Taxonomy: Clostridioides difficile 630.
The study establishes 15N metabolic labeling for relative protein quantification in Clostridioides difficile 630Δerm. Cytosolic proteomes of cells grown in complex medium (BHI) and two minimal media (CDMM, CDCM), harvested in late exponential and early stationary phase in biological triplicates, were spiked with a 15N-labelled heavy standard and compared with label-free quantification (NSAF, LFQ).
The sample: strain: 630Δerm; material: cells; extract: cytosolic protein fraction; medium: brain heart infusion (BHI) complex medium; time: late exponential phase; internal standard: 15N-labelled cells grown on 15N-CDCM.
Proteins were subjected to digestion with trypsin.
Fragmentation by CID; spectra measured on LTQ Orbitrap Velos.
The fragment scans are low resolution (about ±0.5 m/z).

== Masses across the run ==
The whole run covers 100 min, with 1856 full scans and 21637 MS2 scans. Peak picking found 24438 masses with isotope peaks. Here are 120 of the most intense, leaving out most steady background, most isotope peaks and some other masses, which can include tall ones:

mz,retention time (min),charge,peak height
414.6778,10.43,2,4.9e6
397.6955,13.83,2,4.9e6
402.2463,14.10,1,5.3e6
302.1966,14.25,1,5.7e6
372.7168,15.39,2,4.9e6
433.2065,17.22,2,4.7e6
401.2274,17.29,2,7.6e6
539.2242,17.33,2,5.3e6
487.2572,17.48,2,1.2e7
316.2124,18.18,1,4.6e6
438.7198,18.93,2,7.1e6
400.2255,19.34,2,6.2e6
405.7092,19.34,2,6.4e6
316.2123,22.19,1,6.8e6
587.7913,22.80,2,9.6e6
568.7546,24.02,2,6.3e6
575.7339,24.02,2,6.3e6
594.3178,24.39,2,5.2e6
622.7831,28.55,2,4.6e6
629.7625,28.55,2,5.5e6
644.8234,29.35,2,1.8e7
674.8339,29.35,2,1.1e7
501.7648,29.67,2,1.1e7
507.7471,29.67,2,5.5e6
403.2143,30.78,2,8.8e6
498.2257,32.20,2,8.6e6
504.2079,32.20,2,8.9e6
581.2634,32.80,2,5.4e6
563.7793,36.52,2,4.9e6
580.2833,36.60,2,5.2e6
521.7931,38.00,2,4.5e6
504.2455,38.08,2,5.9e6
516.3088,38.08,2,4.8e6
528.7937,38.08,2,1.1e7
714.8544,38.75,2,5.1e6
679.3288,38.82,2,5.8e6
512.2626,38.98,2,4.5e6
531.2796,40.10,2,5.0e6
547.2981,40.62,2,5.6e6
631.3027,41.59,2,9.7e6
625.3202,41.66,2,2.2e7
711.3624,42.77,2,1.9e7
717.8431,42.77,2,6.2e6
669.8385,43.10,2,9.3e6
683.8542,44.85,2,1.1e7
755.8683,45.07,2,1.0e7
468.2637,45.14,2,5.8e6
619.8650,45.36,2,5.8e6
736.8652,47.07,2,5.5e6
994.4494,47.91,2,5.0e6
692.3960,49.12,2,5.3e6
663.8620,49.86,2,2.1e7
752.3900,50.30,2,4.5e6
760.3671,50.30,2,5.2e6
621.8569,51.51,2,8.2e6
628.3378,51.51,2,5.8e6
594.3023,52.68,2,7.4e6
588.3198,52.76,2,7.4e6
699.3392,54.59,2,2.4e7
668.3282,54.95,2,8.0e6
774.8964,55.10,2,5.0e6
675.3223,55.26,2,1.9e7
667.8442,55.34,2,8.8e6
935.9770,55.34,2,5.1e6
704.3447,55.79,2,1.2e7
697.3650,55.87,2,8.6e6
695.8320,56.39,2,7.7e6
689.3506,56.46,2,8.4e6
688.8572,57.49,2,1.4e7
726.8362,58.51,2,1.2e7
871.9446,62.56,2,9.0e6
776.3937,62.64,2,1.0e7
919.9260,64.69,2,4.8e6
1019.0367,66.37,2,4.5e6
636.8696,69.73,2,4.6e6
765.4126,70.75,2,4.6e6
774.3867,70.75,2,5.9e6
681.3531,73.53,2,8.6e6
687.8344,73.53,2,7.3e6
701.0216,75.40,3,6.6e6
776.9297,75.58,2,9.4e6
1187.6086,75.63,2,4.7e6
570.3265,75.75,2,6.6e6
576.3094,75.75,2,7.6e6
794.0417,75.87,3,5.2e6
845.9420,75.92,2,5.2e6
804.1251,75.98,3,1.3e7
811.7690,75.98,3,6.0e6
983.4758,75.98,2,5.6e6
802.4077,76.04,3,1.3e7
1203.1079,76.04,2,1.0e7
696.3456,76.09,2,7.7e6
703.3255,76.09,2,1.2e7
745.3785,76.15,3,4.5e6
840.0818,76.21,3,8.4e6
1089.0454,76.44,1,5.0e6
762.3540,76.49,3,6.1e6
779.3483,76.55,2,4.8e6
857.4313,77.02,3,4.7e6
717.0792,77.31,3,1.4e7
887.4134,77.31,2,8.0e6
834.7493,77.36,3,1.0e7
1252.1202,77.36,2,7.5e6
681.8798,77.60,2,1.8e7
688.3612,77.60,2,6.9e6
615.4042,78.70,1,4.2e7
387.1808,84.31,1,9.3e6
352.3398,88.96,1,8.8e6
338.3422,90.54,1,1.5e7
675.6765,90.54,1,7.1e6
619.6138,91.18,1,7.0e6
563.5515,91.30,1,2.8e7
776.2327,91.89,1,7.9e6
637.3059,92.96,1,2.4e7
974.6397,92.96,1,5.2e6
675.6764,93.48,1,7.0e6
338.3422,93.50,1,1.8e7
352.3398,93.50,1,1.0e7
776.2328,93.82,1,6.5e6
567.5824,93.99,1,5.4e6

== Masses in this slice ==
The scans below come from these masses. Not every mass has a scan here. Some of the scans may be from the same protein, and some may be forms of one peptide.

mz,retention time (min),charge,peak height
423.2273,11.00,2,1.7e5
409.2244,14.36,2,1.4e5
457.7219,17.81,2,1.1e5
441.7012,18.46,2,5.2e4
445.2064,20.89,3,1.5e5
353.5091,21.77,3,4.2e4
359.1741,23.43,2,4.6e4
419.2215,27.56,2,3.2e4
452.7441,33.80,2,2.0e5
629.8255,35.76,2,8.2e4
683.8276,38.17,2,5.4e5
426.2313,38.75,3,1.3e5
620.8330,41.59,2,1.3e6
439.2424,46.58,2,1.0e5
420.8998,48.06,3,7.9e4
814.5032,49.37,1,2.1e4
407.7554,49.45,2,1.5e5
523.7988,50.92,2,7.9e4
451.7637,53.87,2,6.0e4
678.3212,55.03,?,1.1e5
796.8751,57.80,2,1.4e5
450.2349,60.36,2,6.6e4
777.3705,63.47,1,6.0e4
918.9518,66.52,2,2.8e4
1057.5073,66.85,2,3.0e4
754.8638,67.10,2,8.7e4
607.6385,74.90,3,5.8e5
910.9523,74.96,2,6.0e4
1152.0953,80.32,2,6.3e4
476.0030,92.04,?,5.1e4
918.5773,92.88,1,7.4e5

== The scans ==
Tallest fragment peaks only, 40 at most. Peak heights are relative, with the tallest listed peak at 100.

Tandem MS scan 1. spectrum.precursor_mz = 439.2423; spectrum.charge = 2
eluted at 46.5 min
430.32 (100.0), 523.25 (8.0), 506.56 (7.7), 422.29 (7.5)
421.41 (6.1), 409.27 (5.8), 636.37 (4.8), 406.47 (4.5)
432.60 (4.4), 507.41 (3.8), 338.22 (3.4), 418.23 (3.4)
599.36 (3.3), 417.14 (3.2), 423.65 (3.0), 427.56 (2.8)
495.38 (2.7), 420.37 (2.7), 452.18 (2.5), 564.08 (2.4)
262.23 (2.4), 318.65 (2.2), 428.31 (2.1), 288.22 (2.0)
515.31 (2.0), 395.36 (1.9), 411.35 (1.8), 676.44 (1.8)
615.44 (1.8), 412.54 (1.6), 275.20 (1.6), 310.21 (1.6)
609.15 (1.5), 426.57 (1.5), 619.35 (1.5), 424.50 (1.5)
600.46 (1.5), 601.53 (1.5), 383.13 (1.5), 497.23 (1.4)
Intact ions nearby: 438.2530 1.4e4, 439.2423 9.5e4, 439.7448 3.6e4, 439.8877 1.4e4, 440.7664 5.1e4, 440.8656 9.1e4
Peaks accounted for:
262.23  y2 +DK
409.27  y3 +F
523.25  y4 +N
636.37  y5 +L
338.22  b3-NH3
599.36  b5-NH3
430.32  precursor-H2O²⁺
600.46  b5-NH3+i
Possible identities:
  QLLNFDK - 0.98
Protein: 1,4-alpha-glucan branching enzyme (glgB, Q182L3)

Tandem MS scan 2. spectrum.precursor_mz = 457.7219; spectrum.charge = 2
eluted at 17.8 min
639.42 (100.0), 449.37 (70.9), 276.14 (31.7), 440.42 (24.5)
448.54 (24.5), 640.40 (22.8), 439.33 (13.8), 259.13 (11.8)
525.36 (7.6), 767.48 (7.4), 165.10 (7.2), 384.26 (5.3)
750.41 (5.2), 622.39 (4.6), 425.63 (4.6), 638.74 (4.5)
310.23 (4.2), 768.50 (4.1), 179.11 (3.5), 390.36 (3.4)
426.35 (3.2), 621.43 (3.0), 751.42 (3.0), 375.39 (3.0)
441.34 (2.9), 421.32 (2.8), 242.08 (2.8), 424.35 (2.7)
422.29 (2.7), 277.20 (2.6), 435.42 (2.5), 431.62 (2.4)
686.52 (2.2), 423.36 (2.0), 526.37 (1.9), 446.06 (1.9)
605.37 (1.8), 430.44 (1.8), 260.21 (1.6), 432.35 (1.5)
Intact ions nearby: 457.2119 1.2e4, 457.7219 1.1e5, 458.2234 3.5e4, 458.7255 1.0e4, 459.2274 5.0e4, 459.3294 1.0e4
Peaks accounted for:
310.23  y2 +YK
424.35  y3 +N
525.36  y4 +T
639.42  y5 +N
767.48  y6 +Q
384.26  y6²⁺
276.14  b2 +FQ
390.36  b3 +N
605.37  b5 +TN
621.43  y5-H2O
622.39  y5-NH3
259.13  b2-NH3
448.54  precursor-H2O²⁺
526.37  y4+i
640.40  y5+i
Possible identities:
  FQNTNYK - 0.99
Protein: 1,4-alpha-glucan branching enzyme (glgB, Q182L3)

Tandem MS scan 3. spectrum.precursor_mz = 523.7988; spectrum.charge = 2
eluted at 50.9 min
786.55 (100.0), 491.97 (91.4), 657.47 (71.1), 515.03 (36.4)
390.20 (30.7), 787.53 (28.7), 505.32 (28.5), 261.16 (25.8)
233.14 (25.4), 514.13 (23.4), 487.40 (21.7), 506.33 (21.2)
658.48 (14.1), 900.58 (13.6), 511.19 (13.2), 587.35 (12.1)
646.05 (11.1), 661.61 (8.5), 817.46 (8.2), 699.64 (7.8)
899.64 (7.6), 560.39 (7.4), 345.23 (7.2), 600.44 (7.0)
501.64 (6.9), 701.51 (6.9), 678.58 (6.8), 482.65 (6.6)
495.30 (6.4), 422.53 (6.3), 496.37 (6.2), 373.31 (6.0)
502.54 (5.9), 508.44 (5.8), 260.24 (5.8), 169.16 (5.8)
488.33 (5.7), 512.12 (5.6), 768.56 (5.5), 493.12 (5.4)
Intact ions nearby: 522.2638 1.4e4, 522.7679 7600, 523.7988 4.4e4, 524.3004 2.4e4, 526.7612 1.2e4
Peaks accounted for:
260.24  y2 +IK
373.31  y3 +L
487.40  y4 +N
600.44  y5 +I
657.47  y6 +G
786.55  y7 +E
899.64  y8 +L
261.16  b2 +M[+15.9949]L
390.20  b3 +E
560.39  b5 +GI
900.58  b8 +NLI
768.56  y7-H2O
233.14  a2
515.03  precursor-H2O²⁺
488.33  y4+i
658.48  y6+i
Possible identities:
  M[+15.9949]LEGINLIK - 0.99
Protein: DNA helicase (CD630_31490, Q184Y6)

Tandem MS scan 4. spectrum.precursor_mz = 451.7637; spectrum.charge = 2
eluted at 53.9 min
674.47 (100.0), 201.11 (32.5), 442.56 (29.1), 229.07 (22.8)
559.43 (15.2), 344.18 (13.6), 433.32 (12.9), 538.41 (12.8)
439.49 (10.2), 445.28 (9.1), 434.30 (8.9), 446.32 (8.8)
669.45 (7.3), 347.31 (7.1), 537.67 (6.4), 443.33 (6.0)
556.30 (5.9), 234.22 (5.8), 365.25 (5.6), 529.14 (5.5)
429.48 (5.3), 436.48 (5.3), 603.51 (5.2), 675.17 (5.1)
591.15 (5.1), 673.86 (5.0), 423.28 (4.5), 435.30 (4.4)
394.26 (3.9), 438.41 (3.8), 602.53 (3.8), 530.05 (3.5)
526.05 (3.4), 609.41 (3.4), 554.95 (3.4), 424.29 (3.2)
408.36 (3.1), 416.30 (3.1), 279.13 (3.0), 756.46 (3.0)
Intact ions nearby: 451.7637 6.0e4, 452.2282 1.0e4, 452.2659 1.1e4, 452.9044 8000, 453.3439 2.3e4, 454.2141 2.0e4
Peaks accounted for:
234.22  y2 +SK
347.31  y3 +L
446.32  y4 +V
559.43  y5 +I
674.47  y6 +D
394.26  y7²⁺ +L
229.07  b2 +DL
344.18  b3 +D
556.30  b5 +IV
669.45  b6 +L
756.46  b7 +S
538.41  b5-H2O
201.11  a2
442.56  precursor-H2O²⁺
Possible identities:
  DLDIVLSK - 0.99
Protein: DNA helicase (CD630_31490, Q184Y6)

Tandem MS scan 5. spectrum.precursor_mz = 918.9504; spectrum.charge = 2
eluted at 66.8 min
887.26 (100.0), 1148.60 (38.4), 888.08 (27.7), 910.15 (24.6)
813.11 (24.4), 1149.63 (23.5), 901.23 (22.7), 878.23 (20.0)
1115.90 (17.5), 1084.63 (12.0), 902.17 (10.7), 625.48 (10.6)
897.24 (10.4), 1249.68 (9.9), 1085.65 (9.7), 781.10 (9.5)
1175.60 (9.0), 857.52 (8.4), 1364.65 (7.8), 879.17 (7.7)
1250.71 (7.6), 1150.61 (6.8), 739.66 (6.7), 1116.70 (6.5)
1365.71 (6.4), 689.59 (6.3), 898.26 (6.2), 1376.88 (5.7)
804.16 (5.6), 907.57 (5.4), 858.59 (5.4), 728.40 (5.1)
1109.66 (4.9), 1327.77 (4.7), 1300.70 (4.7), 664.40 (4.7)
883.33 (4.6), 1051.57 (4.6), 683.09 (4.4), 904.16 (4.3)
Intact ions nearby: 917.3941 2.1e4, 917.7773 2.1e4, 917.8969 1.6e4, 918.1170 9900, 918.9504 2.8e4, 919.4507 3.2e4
Peaks accounted for:
728.40  y6
857.52  y7 +E
1051.57  y9 +GH
1148.60  y10 +P
1249.68  y11 +T
625.48  y11²⁺
1364.65  y12 +D
683.09  y12²⁺
739.66  y13²⁺ +L
813.11  y14²⁺ +F
689.59  b6
1109.66  b10
1327.77  b12 +AF
910.15  precursor-H2O²⁺
858.59  y7+i
1149.63  y10+i
1250.71  y11+i
1365.71  y12+i
Possible identities:
  IVFLDTPGHEAFTSM[+15.9949]R - 0.99
Protein: Translation initiation factor IF-2 (infB, Q18BH4)

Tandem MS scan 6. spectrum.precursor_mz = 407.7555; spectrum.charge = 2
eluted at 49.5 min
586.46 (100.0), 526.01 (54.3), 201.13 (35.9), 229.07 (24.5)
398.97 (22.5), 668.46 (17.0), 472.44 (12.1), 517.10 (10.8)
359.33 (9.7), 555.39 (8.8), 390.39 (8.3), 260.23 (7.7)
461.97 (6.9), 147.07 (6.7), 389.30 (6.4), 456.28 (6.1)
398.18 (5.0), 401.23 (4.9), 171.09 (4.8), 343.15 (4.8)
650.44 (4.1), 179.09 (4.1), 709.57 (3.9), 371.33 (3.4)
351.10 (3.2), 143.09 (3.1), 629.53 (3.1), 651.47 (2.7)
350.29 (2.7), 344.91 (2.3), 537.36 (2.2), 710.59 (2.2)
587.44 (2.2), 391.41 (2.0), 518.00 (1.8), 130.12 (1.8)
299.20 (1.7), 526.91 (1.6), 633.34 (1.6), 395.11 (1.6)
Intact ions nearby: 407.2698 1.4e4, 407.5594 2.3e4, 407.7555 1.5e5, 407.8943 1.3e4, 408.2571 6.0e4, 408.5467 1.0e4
Peaks accounted for:
147.07  y1 +K
260.23  y2 +I
359.33  y3 +V
472.44  y4 +I
586.46  y5 +N
350.29  y6²⁺ +L
229.07  b2 +DL
343.15  b3 +N
456.28  b4 +I
555.39  b5 +V
668.46  b6 +I
130.12  y1-NH3
537.36  b5-H2O
650.44  b6-H2O
201.13  a2
398.97  precursor-H2O²⁺
587.44  y5+i
Possible identities:
  DLNIVIK - 0.95
Protein: Translation initiation factor IF-2 (infB, Q18BH4)

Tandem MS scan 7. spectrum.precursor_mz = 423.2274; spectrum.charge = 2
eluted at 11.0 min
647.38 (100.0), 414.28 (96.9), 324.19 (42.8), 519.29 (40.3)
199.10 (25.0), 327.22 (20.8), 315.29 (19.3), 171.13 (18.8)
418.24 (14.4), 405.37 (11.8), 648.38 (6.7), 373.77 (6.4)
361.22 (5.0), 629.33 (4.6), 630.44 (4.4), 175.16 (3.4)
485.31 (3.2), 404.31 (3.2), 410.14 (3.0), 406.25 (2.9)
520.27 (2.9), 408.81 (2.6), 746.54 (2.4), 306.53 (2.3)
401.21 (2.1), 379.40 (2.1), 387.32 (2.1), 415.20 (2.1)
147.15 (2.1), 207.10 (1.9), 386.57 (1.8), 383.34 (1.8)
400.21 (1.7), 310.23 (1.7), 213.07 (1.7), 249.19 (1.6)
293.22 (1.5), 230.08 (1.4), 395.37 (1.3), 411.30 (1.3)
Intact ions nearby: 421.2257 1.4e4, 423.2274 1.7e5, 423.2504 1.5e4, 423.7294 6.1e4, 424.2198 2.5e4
Peaks accounted for:
175.16  y1 +R
361.22  y3 +GE
418.24  y4 +G
519.29  y5 +T
647.38  y6 +Q
324.19  y6²⁺
746.54  y7 +V
373.77  y7²⁺
199.10  b2 +VV
327.22  b3 +Q
485.31  b5 +TG
401.21  y4-NH3
629.33  y6-H2O
315.29  y6-H2O²⁺
310.23  b3-NH3
171.13  a2
414.28  precursor-H2O²⁺
520.27  y5+i
648.38  y6+i
Possible identities:
  VVQTGGER - 0.99
Protein: Synthetase (CD630_14030, Q18BS4)

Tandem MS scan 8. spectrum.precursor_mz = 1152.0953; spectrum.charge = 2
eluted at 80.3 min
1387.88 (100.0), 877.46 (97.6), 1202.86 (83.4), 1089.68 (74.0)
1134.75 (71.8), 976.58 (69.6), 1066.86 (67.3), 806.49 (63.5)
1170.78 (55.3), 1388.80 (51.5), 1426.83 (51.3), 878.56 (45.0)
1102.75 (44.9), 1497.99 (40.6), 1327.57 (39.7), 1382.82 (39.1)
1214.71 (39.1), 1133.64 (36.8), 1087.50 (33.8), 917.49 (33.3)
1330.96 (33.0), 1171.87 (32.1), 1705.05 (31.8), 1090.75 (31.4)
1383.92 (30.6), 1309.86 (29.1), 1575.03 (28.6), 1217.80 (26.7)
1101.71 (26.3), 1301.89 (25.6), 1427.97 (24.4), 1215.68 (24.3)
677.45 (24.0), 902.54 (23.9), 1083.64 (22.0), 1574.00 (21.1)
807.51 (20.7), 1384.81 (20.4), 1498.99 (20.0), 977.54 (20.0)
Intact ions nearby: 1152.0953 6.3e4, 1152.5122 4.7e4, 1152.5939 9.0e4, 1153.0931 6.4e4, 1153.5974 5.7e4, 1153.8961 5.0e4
Peaks accounted for:
677.45  y5
806.49  y6 +E
877.46  y7 +A
976.58  y8 +V
1089.68  y9 +L
1202.86  y10 +L
1301.89  y11 +V
1101.71  b10
1214.71  b11 +L
1426.83  b13 +LV
1497.99  b14 +A
1083.64  b10-H2O
1309.86  b12-H2O
807.51  y6+i
878.56  y7+i
977.54  y8+i
1090.75  y9+i
1215.68  b11+i
1427.97  b13+i
1498.99  b14+i
Possible identities:
  EGIDTLLEMVLLVAEMEELR - 0.90
Protein: Translation initiation factor IF-2 (infB, Q18BH4)

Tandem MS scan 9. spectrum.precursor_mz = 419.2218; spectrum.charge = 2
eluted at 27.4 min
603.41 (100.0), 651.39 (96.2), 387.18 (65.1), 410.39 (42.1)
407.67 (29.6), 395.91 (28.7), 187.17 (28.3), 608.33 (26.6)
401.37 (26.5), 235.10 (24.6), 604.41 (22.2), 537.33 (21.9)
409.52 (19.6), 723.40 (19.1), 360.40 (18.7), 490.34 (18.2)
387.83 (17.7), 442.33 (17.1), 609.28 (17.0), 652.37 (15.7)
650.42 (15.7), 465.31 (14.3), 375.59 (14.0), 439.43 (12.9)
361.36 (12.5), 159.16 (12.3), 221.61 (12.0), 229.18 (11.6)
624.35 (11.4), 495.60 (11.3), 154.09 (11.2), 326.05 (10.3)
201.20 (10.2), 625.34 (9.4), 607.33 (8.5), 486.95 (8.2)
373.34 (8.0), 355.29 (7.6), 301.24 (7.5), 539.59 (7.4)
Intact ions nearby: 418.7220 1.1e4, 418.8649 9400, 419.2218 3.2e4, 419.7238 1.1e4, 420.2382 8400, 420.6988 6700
Peaks accounted for:
490.34  y4
603.41  y5 +L
235.10  b2 +SM[+15.9949]
410.39  precursor-H2O²⁺
604.41  y5+i
Possible identities:
  SM[+15.9949]LELTK - 0.55
Protein: 1,4-alpha-glucan branching enzyme (glgB, Q182L3), if the peptide is right

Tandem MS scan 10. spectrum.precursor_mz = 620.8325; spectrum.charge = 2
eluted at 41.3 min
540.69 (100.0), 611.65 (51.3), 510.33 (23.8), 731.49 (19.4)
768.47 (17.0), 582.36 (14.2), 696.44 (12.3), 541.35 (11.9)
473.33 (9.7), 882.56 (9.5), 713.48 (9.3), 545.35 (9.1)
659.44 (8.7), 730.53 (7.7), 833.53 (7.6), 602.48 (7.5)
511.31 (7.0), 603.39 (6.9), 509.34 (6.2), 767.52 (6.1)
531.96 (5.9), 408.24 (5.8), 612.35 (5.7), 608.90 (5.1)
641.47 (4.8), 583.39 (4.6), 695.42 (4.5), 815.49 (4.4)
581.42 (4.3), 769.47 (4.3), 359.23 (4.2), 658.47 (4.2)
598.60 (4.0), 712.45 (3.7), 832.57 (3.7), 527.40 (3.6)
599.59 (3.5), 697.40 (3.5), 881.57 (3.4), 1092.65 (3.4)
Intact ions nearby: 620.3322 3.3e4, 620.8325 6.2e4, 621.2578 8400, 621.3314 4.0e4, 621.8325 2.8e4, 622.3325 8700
Peaks accounted for: none
Possible identities: no reliable match

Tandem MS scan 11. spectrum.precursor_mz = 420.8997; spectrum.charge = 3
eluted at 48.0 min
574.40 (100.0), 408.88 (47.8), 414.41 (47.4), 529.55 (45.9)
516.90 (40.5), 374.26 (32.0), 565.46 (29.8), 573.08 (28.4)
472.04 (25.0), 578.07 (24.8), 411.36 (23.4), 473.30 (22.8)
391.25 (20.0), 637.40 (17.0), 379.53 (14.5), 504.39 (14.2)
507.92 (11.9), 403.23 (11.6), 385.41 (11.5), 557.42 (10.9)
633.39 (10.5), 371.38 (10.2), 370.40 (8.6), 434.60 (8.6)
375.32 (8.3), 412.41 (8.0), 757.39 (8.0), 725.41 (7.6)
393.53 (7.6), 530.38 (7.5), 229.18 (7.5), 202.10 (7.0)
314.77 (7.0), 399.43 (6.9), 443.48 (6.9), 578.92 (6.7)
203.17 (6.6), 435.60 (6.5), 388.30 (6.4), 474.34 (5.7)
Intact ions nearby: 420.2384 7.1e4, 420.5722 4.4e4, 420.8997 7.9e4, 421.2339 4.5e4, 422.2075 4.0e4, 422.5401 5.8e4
Peaks accounted for:
391.25  y3 +IMK
504.39  y4 +I
633.39  y5 +E
516.90  y9²⁺
574.40  y10²⁺ +D
229.18  b2 +LD
314.77  b6²⁺
757.39  b7 +E
379.53  b7²⁺
374.26  y3-NH3
507.92  y9-H2O²⁺
565.46  y10-H2O²⁺
370.40  b7-H2O²⁺
375.32  y3-NH3+i
Possible identities:
  LDKSPSEIIMK - 0.99
Protein: Translation initiation factor IF-2 (infB, Q18BH4)

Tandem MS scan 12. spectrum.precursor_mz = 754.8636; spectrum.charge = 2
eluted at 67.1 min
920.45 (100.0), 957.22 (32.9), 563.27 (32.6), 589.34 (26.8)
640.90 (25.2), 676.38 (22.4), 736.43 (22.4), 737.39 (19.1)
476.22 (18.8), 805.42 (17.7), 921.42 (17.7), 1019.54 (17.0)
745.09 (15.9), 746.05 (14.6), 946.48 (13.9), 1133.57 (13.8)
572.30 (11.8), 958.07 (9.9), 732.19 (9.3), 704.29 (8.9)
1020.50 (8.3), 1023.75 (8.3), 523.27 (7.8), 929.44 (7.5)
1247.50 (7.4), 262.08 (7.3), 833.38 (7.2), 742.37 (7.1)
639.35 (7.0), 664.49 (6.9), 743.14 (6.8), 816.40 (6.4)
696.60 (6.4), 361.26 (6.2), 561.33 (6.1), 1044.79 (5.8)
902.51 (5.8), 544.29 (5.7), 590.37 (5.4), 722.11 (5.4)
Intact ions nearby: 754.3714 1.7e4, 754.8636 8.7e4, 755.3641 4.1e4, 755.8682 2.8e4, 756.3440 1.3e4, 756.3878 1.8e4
Peaks accounted for:
262.08  y2 +SR
361.26  y3 +V
476.22  y4 +D
563.27  y5 +S
676.38  y6 +L
805.42  y7 +E
920.45  y8 +D
1019.54  y9 +V
1133.57  y10 +N
640.90  y11²⁺ +F
589.34  b5
704.29  b6 +D
833.38  b7 +E
946.48  b8 +L
1247.50  b11 +SDV
902.51  y8-H2O
572.30  b5-NH3
816.40  b7-NH3
929.44  b8-NH3
561.33  a5
590.37  b5+i
921.42  y8+i
1020.50  y9+i
Possible identities:
  LDFNVDELSDVSR - 0.99
Protein: DNA helicase (CD630_31490, Q184Y6)

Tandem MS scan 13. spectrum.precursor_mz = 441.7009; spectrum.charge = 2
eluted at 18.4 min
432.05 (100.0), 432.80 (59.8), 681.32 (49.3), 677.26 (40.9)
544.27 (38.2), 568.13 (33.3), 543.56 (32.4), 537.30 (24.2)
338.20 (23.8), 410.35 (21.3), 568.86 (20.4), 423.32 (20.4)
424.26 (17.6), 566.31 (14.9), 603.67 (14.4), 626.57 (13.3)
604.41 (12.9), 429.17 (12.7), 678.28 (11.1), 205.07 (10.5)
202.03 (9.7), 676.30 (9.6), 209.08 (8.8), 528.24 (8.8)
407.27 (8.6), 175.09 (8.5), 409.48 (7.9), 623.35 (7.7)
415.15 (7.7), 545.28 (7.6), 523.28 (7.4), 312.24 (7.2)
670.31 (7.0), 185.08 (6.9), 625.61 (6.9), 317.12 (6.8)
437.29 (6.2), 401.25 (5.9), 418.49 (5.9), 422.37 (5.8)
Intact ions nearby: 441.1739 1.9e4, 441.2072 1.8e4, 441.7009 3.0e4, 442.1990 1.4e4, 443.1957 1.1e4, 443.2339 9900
Peaks accounted for:
175.09  y1 +R
338.20  y2 +Y
437.29  y3 +V
566.31  y4 +E
681.32  y5 +D
202.03  b2 +SN
317.12  b3 +D
185.08  b2-NH3
429.17  b4-NH3
528.24  b5-NH3
Possible identities:
  SNDEVYR - 0.99
Protein: DNA helicase (CD630_31490, Q184Y6)

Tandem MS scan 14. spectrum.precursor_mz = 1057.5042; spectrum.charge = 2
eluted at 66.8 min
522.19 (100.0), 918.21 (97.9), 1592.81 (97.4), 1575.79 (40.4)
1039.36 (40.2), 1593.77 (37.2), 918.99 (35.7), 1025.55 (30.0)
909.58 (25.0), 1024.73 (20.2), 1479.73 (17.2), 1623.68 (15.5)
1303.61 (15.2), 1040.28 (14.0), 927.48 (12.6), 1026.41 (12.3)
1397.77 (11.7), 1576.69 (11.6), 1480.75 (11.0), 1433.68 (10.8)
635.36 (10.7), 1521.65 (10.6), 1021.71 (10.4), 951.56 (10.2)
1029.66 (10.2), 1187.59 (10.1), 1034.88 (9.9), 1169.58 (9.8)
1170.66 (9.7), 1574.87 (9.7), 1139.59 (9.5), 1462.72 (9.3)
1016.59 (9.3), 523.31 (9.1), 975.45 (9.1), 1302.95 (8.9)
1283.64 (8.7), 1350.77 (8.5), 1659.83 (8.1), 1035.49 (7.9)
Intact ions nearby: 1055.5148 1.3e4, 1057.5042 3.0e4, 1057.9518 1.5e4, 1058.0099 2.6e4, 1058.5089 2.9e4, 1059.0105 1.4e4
Peaks accounted for:
522.19  y4
635.36  y5 +I
927.48  y7 +YE
1169.58  y9 +NQ
1283.64  y10 +N
1397.77  y11 +N
1659.83  y13 +DF
951.56  y15²⁺ +LE
1187.59  b10
1350.77  b11 +Y
1479.73  b12 +E
1592.81  b13 +I
1462.72  b12-NH3
1574.87  b13-H2O
1575.79  b13-NH3
523.31  y4+i
1480.75  b12+i
1576.69  b13-NH3+i
1593.77  b13+i
Possible identities:
  VLLEDFNNNQYEIPYDK - 0.99
Protein: Synthetase (CD630_14030, Q18BS4)

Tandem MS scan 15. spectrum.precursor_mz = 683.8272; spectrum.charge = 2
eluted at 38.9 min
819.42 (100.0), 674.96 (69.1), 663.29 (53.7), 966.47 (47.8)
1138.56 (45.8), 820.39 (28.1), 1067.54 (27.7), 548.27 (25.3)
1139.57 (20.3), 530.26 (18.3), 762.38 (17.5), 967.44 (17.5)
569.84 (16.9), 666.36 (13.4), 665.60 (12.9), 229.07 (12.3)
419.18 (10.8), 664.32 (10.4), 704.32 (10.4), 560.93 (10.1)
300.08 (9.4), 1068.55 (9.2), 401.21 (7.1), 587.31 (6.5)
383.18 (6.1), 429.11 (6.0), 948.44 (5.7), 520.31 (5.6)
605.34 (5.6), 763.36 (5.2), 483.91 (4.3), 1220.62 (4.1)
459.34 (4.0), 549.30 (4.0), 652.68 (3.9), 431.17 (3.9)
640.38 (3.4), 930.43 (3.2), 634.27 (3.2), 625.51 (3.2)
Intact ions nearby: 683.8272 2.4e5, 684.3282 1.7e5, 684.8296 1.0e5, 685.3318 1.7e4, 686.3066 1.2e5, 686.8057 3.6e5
Peaks accounted for: none
Possible identities: unidentified

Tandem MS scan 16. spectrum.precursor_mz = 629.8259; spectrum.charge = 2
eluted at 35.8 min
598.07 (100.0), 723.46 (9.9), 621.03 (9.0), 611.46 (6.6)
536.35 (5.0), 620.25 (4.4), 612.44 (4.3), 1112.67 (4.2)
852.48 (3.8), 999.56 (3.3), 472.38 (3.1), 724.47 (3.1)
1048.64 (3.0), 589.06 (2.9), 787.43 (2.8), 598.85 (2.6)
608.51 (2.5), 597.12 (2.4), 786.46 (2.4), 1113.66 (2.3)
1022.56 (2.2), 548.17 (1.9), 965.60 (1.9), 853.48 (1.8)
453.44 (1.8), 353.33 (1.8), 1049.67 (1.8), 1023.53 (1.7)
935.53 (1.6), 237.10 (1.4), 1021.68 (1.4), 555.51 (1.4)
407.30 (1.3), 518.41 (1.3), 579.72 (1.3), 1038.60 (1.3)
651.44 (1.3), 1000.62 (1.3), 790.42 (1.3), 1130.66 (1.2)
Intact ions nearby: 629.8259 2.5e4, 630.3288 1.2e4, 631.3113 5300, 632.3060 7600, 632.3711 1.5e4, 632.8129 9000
Peaks accounted for:
407.30  y3 +M[+15.9949]LK
536.35  y4 +E
608.51  b5
723.46  b6 +D
852.48  b7 +E
999.56  b8 +M[+15.9949]
1112.67  b9 +L
621.03  precursor-H2O²⁺
724.47  b6+i
853.48  b7+i
1000.62  b8+i
1113.66  b9+i
Possible identities:
  [-17.0265]-QQIVRDEM[+15.9949]LK - 0.99
Protein: Translation initiation factor IF-2 (infB, Q18BH4)

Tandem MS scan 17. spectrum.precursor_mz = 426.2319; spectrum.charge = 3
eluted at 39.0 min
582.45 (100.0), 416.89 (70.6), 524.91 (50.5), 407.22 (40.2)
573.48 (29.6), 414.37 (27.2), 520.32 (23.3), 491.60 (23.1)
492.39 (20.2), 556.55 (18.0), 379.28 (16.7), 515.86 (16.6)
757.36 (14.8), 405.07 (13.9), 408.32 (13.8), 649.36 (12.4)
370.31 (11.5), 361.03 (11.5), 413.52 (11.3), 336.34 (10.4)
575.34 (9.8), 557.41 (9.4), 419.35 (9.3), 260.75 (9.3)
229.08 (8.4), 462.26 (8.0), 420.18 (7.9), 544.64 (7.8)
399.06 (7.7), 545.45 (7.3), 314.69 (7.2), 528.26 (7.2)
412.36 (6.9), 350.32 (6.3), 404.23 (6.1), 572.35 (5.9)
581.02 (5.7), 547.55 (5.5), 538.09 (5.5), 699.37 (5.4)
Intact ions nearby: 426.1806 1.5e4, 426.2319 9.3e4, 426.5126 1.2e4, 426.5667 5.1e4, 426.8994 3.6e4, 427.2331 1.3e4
Against scan 11, the neutral mass is about 16.00 Da heavier. The peaks in common include that scan's b2, b6²⁺, b7 and b7²⁺. Moved by the same mass, divided by the ion's charge: scan 11's y3 to 407.22, y4 to 520.32, y5 to 649.36, y9²⁺ to 524.91, y10²⁺ to 582.45.
Peaks accounted for:
407.22  y3 +IM[+15.9949]K
520.32  y4 +I
260.75  y4²⁺
649.36  y5 +E
416.89  y7²⁺ +PS
524.91  y9²⁺ +KS
582.45  y10²⁺ +D
229.08  b2 +LD
314.69  b6²⁺
757.36  b7 +E
379.28  b7²⁺
515.86  y9-H2O²⁺
573.48  y10-H2O²⁺
370.31  b7-H2O²⁺
408.32  y3+i
Possible identities:
  LDKSPSEIIM[+15.9949]K - 0.99
Protein: Translation initiation factor IF-2 (infB, Q18BH4)

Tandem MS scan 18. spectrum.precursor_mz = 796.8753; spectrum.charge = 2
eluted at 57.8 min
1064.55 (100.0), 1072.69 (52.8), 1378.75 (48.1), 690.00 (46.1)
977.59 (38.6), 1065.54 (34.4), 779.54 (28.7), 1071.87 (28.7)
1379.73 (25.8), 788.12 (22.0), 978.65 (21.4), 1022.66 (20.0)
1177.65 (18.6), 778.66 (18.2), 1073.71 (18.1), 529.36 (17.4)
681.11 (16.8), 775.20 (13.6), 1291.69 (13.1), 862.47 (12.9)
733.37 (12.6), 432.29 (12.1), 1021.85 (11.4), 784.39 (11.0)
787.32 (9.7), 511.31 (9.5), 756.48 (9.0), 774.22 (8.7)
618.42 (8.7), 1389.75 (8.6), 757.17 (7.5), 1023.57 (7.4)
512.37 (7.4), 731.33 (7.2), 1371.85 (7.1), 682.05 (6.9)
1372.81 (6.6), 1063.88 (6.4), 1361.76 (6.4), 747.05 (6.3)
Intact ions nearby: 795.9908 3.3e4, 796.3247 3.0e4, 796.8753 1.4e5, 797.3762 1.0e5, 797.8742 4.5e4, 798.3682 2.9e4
Peaks accounted for:
432.29  y4
618.42  y5 +W
733.37  y6 +D
862.47  y7 +E
977.59  y8 +D
1064.55  y9 +S
1177.65  y10 +L
1291.69  y11 +N
1378.75  y12 +S
690.00  y12²⁺
529.36  b5
731.33  b7 +SD
1389.75  b12
681.11  y12-H2O²⁺
511.31  b5-H2O
1371.85  b12-H2O
788.12  precursor-H2O²⁺
978.65  y8+i
1065.54  y9+i
1379.73  y12+i
Possible identities:
  TISNLSDEDWDLGK - 0.99
Protein: 1,4-alpha-glucan branching enzyme (glgB, Q182L3)

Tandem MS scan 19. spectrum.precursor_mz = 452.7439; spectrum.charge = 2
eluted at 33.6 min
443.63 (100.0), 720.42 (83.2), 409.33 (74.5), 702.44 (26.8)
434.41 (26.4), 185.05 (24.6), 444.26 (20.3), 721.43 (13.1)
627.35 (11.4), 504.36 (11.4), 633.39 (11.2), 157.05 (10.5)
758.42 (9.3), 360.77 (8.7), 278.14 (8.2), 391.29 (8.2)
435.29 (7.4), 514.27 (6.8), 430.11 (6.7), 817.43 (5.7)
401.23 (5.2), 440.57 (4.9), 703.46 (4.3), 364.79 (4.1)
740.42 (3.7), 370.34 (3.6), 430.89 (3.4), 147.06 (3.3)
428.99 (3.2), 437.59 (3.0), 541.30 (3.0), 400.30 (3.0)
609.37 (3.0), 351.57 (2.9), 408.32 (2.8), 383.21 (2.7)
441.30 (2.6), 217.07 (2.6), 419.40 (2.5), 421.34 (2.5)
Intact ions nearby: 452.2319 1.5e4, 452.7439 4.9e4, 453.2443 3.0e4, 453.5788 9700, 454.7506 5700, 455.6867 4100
Against scan 11, this peptide measures about 356.20 Da lighter. Shared peaks include scan 11's y3, y4 and y5. Moved by the same mass: that scan's b7 to 401.23 (b4 here).
Peaks accounted for:
147.06  y1 +K
278.14  y2 +M
391.29  y3 +I
504.36  y4 +I
633.39  y5 +E
720.42  y6 +S
360.77  y6²⁺
817.43  y7 +P
409.33  y7²⁺
185.05  b2 +SP
401.23  b4 +SE
514.27  b5 +I
627.35  b6 +I
758.42  b7 +M
702.44  y6-H2O
383.21  b4-H2O
609.37  b6-H2O
740.42  b7-H2O
157.05  a2
443.63  precursor-H2O²⁺
721.43  y6+i
Possible identities:
  SPSEIIMK - 0.99
Protein: Translation initiation factor IF-2 (infB, Q18BH4)

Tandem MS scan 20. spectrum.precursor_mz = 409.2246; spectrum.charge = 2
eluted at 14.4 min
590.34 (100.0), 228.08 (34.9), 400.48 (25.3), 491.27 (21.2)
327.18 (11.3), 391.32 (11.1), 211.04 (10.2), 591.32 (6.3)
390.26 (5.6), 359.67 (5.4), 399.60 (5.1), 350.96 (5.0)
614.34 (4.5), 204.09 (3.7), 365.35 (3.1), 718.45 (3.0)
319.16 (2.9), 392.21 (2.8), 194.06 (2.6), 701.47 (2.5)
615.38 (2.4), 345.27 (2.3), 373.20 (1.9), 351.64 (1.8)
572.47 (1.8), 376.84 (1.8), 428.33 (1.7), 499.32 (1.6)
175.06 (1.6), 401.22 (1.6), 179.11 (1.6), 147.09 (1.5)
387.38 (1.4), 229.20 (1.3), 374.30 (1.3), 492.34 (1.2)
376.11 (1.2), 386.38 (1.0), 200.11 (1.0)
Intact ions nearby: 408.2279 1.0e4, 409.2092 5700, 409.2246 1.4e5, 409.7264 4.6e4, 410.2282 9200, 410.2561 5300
Peaks accounted for:
147.09  y1 +K
204.09  y2 +G
319.16  y3 +N[+0.9840]
390.26  y4 +A
491.27  y5 +T
590.34  y6 +V
718.45  y7 +Q
359.67  y7²⁺
228.08  b2 +VQ
327.18  b3 +V
499.32  b5 +TA
614.34  b6 +N[+0.9840]
701.47  y7-NH3
211.04  b2-NH3
400.48  precursor-H2O²⁺
492.34  y5+i
591.32  y6+i
615.38  b6+i
Possible identities:
  VQVTAN[+0.9840]GK - 0.99
Protein: 1,4-alpha-glucan branching enzyme (glgB, Q182L3)

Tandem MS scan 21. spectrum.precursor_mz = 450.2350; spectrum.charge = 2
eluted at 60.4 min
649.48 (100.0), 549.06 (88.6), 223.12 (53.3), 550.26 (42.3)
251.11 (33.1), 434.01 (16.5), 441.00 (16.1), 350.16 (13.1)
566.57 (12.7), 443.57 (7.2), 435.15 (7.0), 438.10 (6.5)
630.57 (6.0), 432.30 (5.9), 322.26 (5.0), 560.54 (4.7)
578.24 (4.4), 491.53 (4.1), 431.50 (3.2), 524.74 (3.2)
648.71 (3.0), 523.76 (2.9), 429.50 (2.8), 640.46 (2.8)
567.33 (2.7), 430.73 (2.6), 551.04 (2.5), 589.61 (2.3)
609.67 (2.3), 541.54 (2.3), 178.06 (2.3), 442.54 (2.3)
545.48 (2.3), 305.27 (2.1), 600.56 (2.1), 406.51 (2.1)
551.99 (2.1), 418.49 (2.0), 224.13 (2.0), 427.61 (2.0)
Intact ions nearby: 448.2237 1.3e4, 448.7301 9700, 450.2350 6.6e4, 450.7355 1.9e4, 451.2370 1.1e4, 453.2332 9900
Peaks accounted for:
550.26  y4
649.48  y5 +V
251.11  b2 +SY
350.16  b3 +V
578.24  b5 +DL
223.12  a2
441.00  precursor-H2O²⁺
Possible identities:
  SYVDLFR - 0.99
Protein: Synthetase (CD630_14030, Q18BS4)

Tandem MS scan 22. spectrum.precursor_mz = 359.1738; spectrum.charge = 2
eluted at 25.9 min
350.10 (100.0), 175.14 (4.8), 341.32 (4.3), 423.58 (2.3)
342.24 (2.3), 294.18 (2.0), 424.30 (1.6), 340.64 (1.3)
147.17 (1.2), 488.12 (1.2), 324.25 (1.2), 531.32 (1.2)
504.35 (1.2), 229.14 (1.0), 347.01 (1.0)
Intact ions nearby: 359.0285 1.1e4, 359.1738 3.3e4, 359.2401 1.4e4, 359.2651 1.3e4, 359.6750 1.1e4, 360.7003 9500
Peaks accounted for: none
Possible identities: unknown

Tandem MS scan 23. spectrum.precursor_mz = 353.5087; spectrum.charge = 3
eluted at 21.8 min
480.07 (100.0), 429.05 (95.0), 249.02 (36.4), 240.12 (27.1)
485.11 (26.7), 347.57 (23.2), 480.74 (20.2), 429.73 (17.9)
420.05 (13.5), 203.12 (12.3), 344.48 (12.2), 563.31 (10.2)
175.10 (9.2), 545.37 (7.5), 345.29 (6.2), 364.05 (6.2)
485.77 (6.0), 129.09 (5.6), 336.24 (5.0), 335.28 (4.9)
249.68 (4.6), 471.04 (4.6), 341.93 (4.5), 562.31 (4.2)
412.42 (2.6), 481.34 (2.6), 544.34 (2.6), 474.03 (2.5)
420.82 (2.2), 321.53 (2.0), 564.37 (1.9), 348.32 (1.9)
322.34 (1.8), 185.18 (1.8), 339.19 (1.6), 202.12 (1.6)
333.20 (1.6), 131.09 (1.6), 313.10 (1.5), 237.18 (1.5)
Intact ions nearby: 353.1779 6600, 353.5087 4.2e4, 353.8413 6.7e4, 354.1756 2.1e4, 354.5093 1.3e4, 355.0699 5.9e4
Peaks accounted for: none
Possible identities: no confident match

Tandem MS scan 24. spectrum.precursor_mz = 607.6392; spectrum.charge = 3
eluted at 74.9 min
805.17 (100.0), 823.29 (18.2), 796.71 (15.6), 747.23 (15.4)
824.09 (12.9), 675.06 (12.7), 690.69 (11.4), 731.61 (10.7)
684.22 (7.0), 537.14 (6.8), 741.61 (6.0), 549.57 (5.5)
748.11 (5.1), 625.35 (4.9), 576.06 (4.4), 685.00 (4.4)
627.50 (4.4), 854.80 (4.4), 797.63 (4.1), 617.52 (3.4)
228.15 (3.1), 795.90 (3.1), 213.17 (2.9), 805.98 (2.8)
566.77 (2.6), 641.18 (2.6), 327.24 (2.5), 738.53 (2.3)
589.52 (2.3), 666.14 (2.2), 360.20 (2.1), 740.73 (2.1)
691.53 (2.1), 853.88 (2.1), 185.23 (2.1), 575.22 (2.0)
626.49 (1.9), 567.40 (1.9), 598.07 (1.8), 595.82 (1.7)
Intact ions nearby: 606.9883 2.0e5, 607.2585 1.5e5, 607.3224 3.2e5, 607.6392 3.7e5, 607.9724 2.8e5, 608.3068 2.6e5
Relative to scan 5, the neutral mass is about 15.99 Da lighter. Shifted by that mass, divided by the ion's charge: that scan's y11²⁺ to 617.52, y12²⁺ to 675.06, y13²⁺ to 731.61, y14²⁺ to 805.17.
Peaks accounted for:
641.18  y5
566.77  y10²⁺
617.52  y11²⁺ +T
675.06  y12²⁺ +D
731.61  y13²⁺ +L
805.17  y14²⁺ +F
213.17  b2 +IV
360.20  b3 +F
823.29  y7-H2O
796.71  y14-NH3²⁺
185.23  a2
Possible identities:
  IVFLDTPGHEAFTSMR - 0.99
Protein: Translation initiation factor IF-2 (infB, Q18BH4)

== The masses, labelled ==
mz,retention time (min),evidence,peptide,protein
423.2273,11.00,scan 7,VVQTGGER,Synthetase (Q18BS4)
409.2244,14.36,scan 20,VQVTAN[+0.9840]GK,glgB
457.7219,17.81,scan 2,FQNTNYK,glgB
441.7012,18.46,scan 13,SNDEVYR,DNA helicase (Q184Y6)
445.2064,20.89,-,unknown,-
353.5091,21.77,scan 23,unknown,-
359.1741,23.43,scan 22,unknown,-
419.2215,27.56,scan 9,SM[+15.9949]LELTK (uncertain),"glgB, if the peptide is right"
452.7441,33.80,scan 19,SPSEIIMK,infB
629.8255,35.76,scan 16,[-17.0265]-QQIVRDEM[+15.9949]LK,infB
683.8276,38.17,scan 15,unknown,-
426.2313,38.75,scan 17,LDKSPSEIIM[+15.9949]K,infB
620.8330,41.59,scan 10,unknown,-
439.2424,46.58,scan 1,QLLNFDK,glgB
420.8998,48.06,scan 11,LDKSPSEIIMK,infB
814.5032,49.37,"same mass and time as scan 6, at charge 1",DLNIVIK,infB
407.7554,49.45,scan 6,DLNIVIK,infB
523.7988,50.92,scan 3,M[+15.9949]LEGINLIK,DNA helicase (Q184Y6)
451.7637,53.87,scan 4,DLDIVLSK,DNA helicase (Q184Y6)
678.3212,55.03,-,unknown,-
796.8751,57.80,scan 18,TISNLSDEDWDLGK,glgB
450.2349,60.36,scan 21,SYVDLFR,Synthetase (Q18BS4)
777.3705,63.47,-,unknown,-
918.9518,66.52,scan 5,IVFLDTPGHEAFTSM[+15.9949]R,infB
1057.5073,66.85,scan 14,VLLEDFNNNQYEIPYDK,Synthetase (Q18BS4)
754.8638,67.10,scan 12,LDFNVDELSDVSR,DNA helicase (Q184Y6)
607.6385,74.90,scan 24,IVFLDTPGHEAFTSMR,infB
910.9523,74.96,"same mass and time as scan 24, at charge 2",IVFLDTPGHEAFTSMR,infB
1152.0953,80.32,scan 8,EGIDTLLEMVLLVAEMEELR,infB
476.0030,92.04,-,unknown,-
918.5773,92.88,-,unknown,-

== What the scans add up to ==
- Scans 1, 2, 18 and 20: 4 peptides of 1,4-alpha-glucan branching enzyme (glgB, Q182L3). These scans cover residues 117-124, 418-431, 550-556 and 611-617 of its 667 residues. Scan 9 may belong here too.
- Scans 3, 4, 12 and 13: 4 peptides of DNA helicase (CD630_31490, Q184Y6). These scans cover residues 223-230, 340-352 and 418-433 of its 1175 residues.
- Scans 5, 6, 8, 11, 16, 17, 19 and 24: 6 peptides of Translation initiation factor IF-2 (infB, Q18BH4). These scans cover residues 77-87, 197-212, 296-315, 415-424 and 445-451 of its 646 residues.
- Scans 7, 14 and 21: 3 peptides of Synthetase (CD630_14030, Q18BS4). These scans cover residues 228-251 and 500-507 of its 729 residues.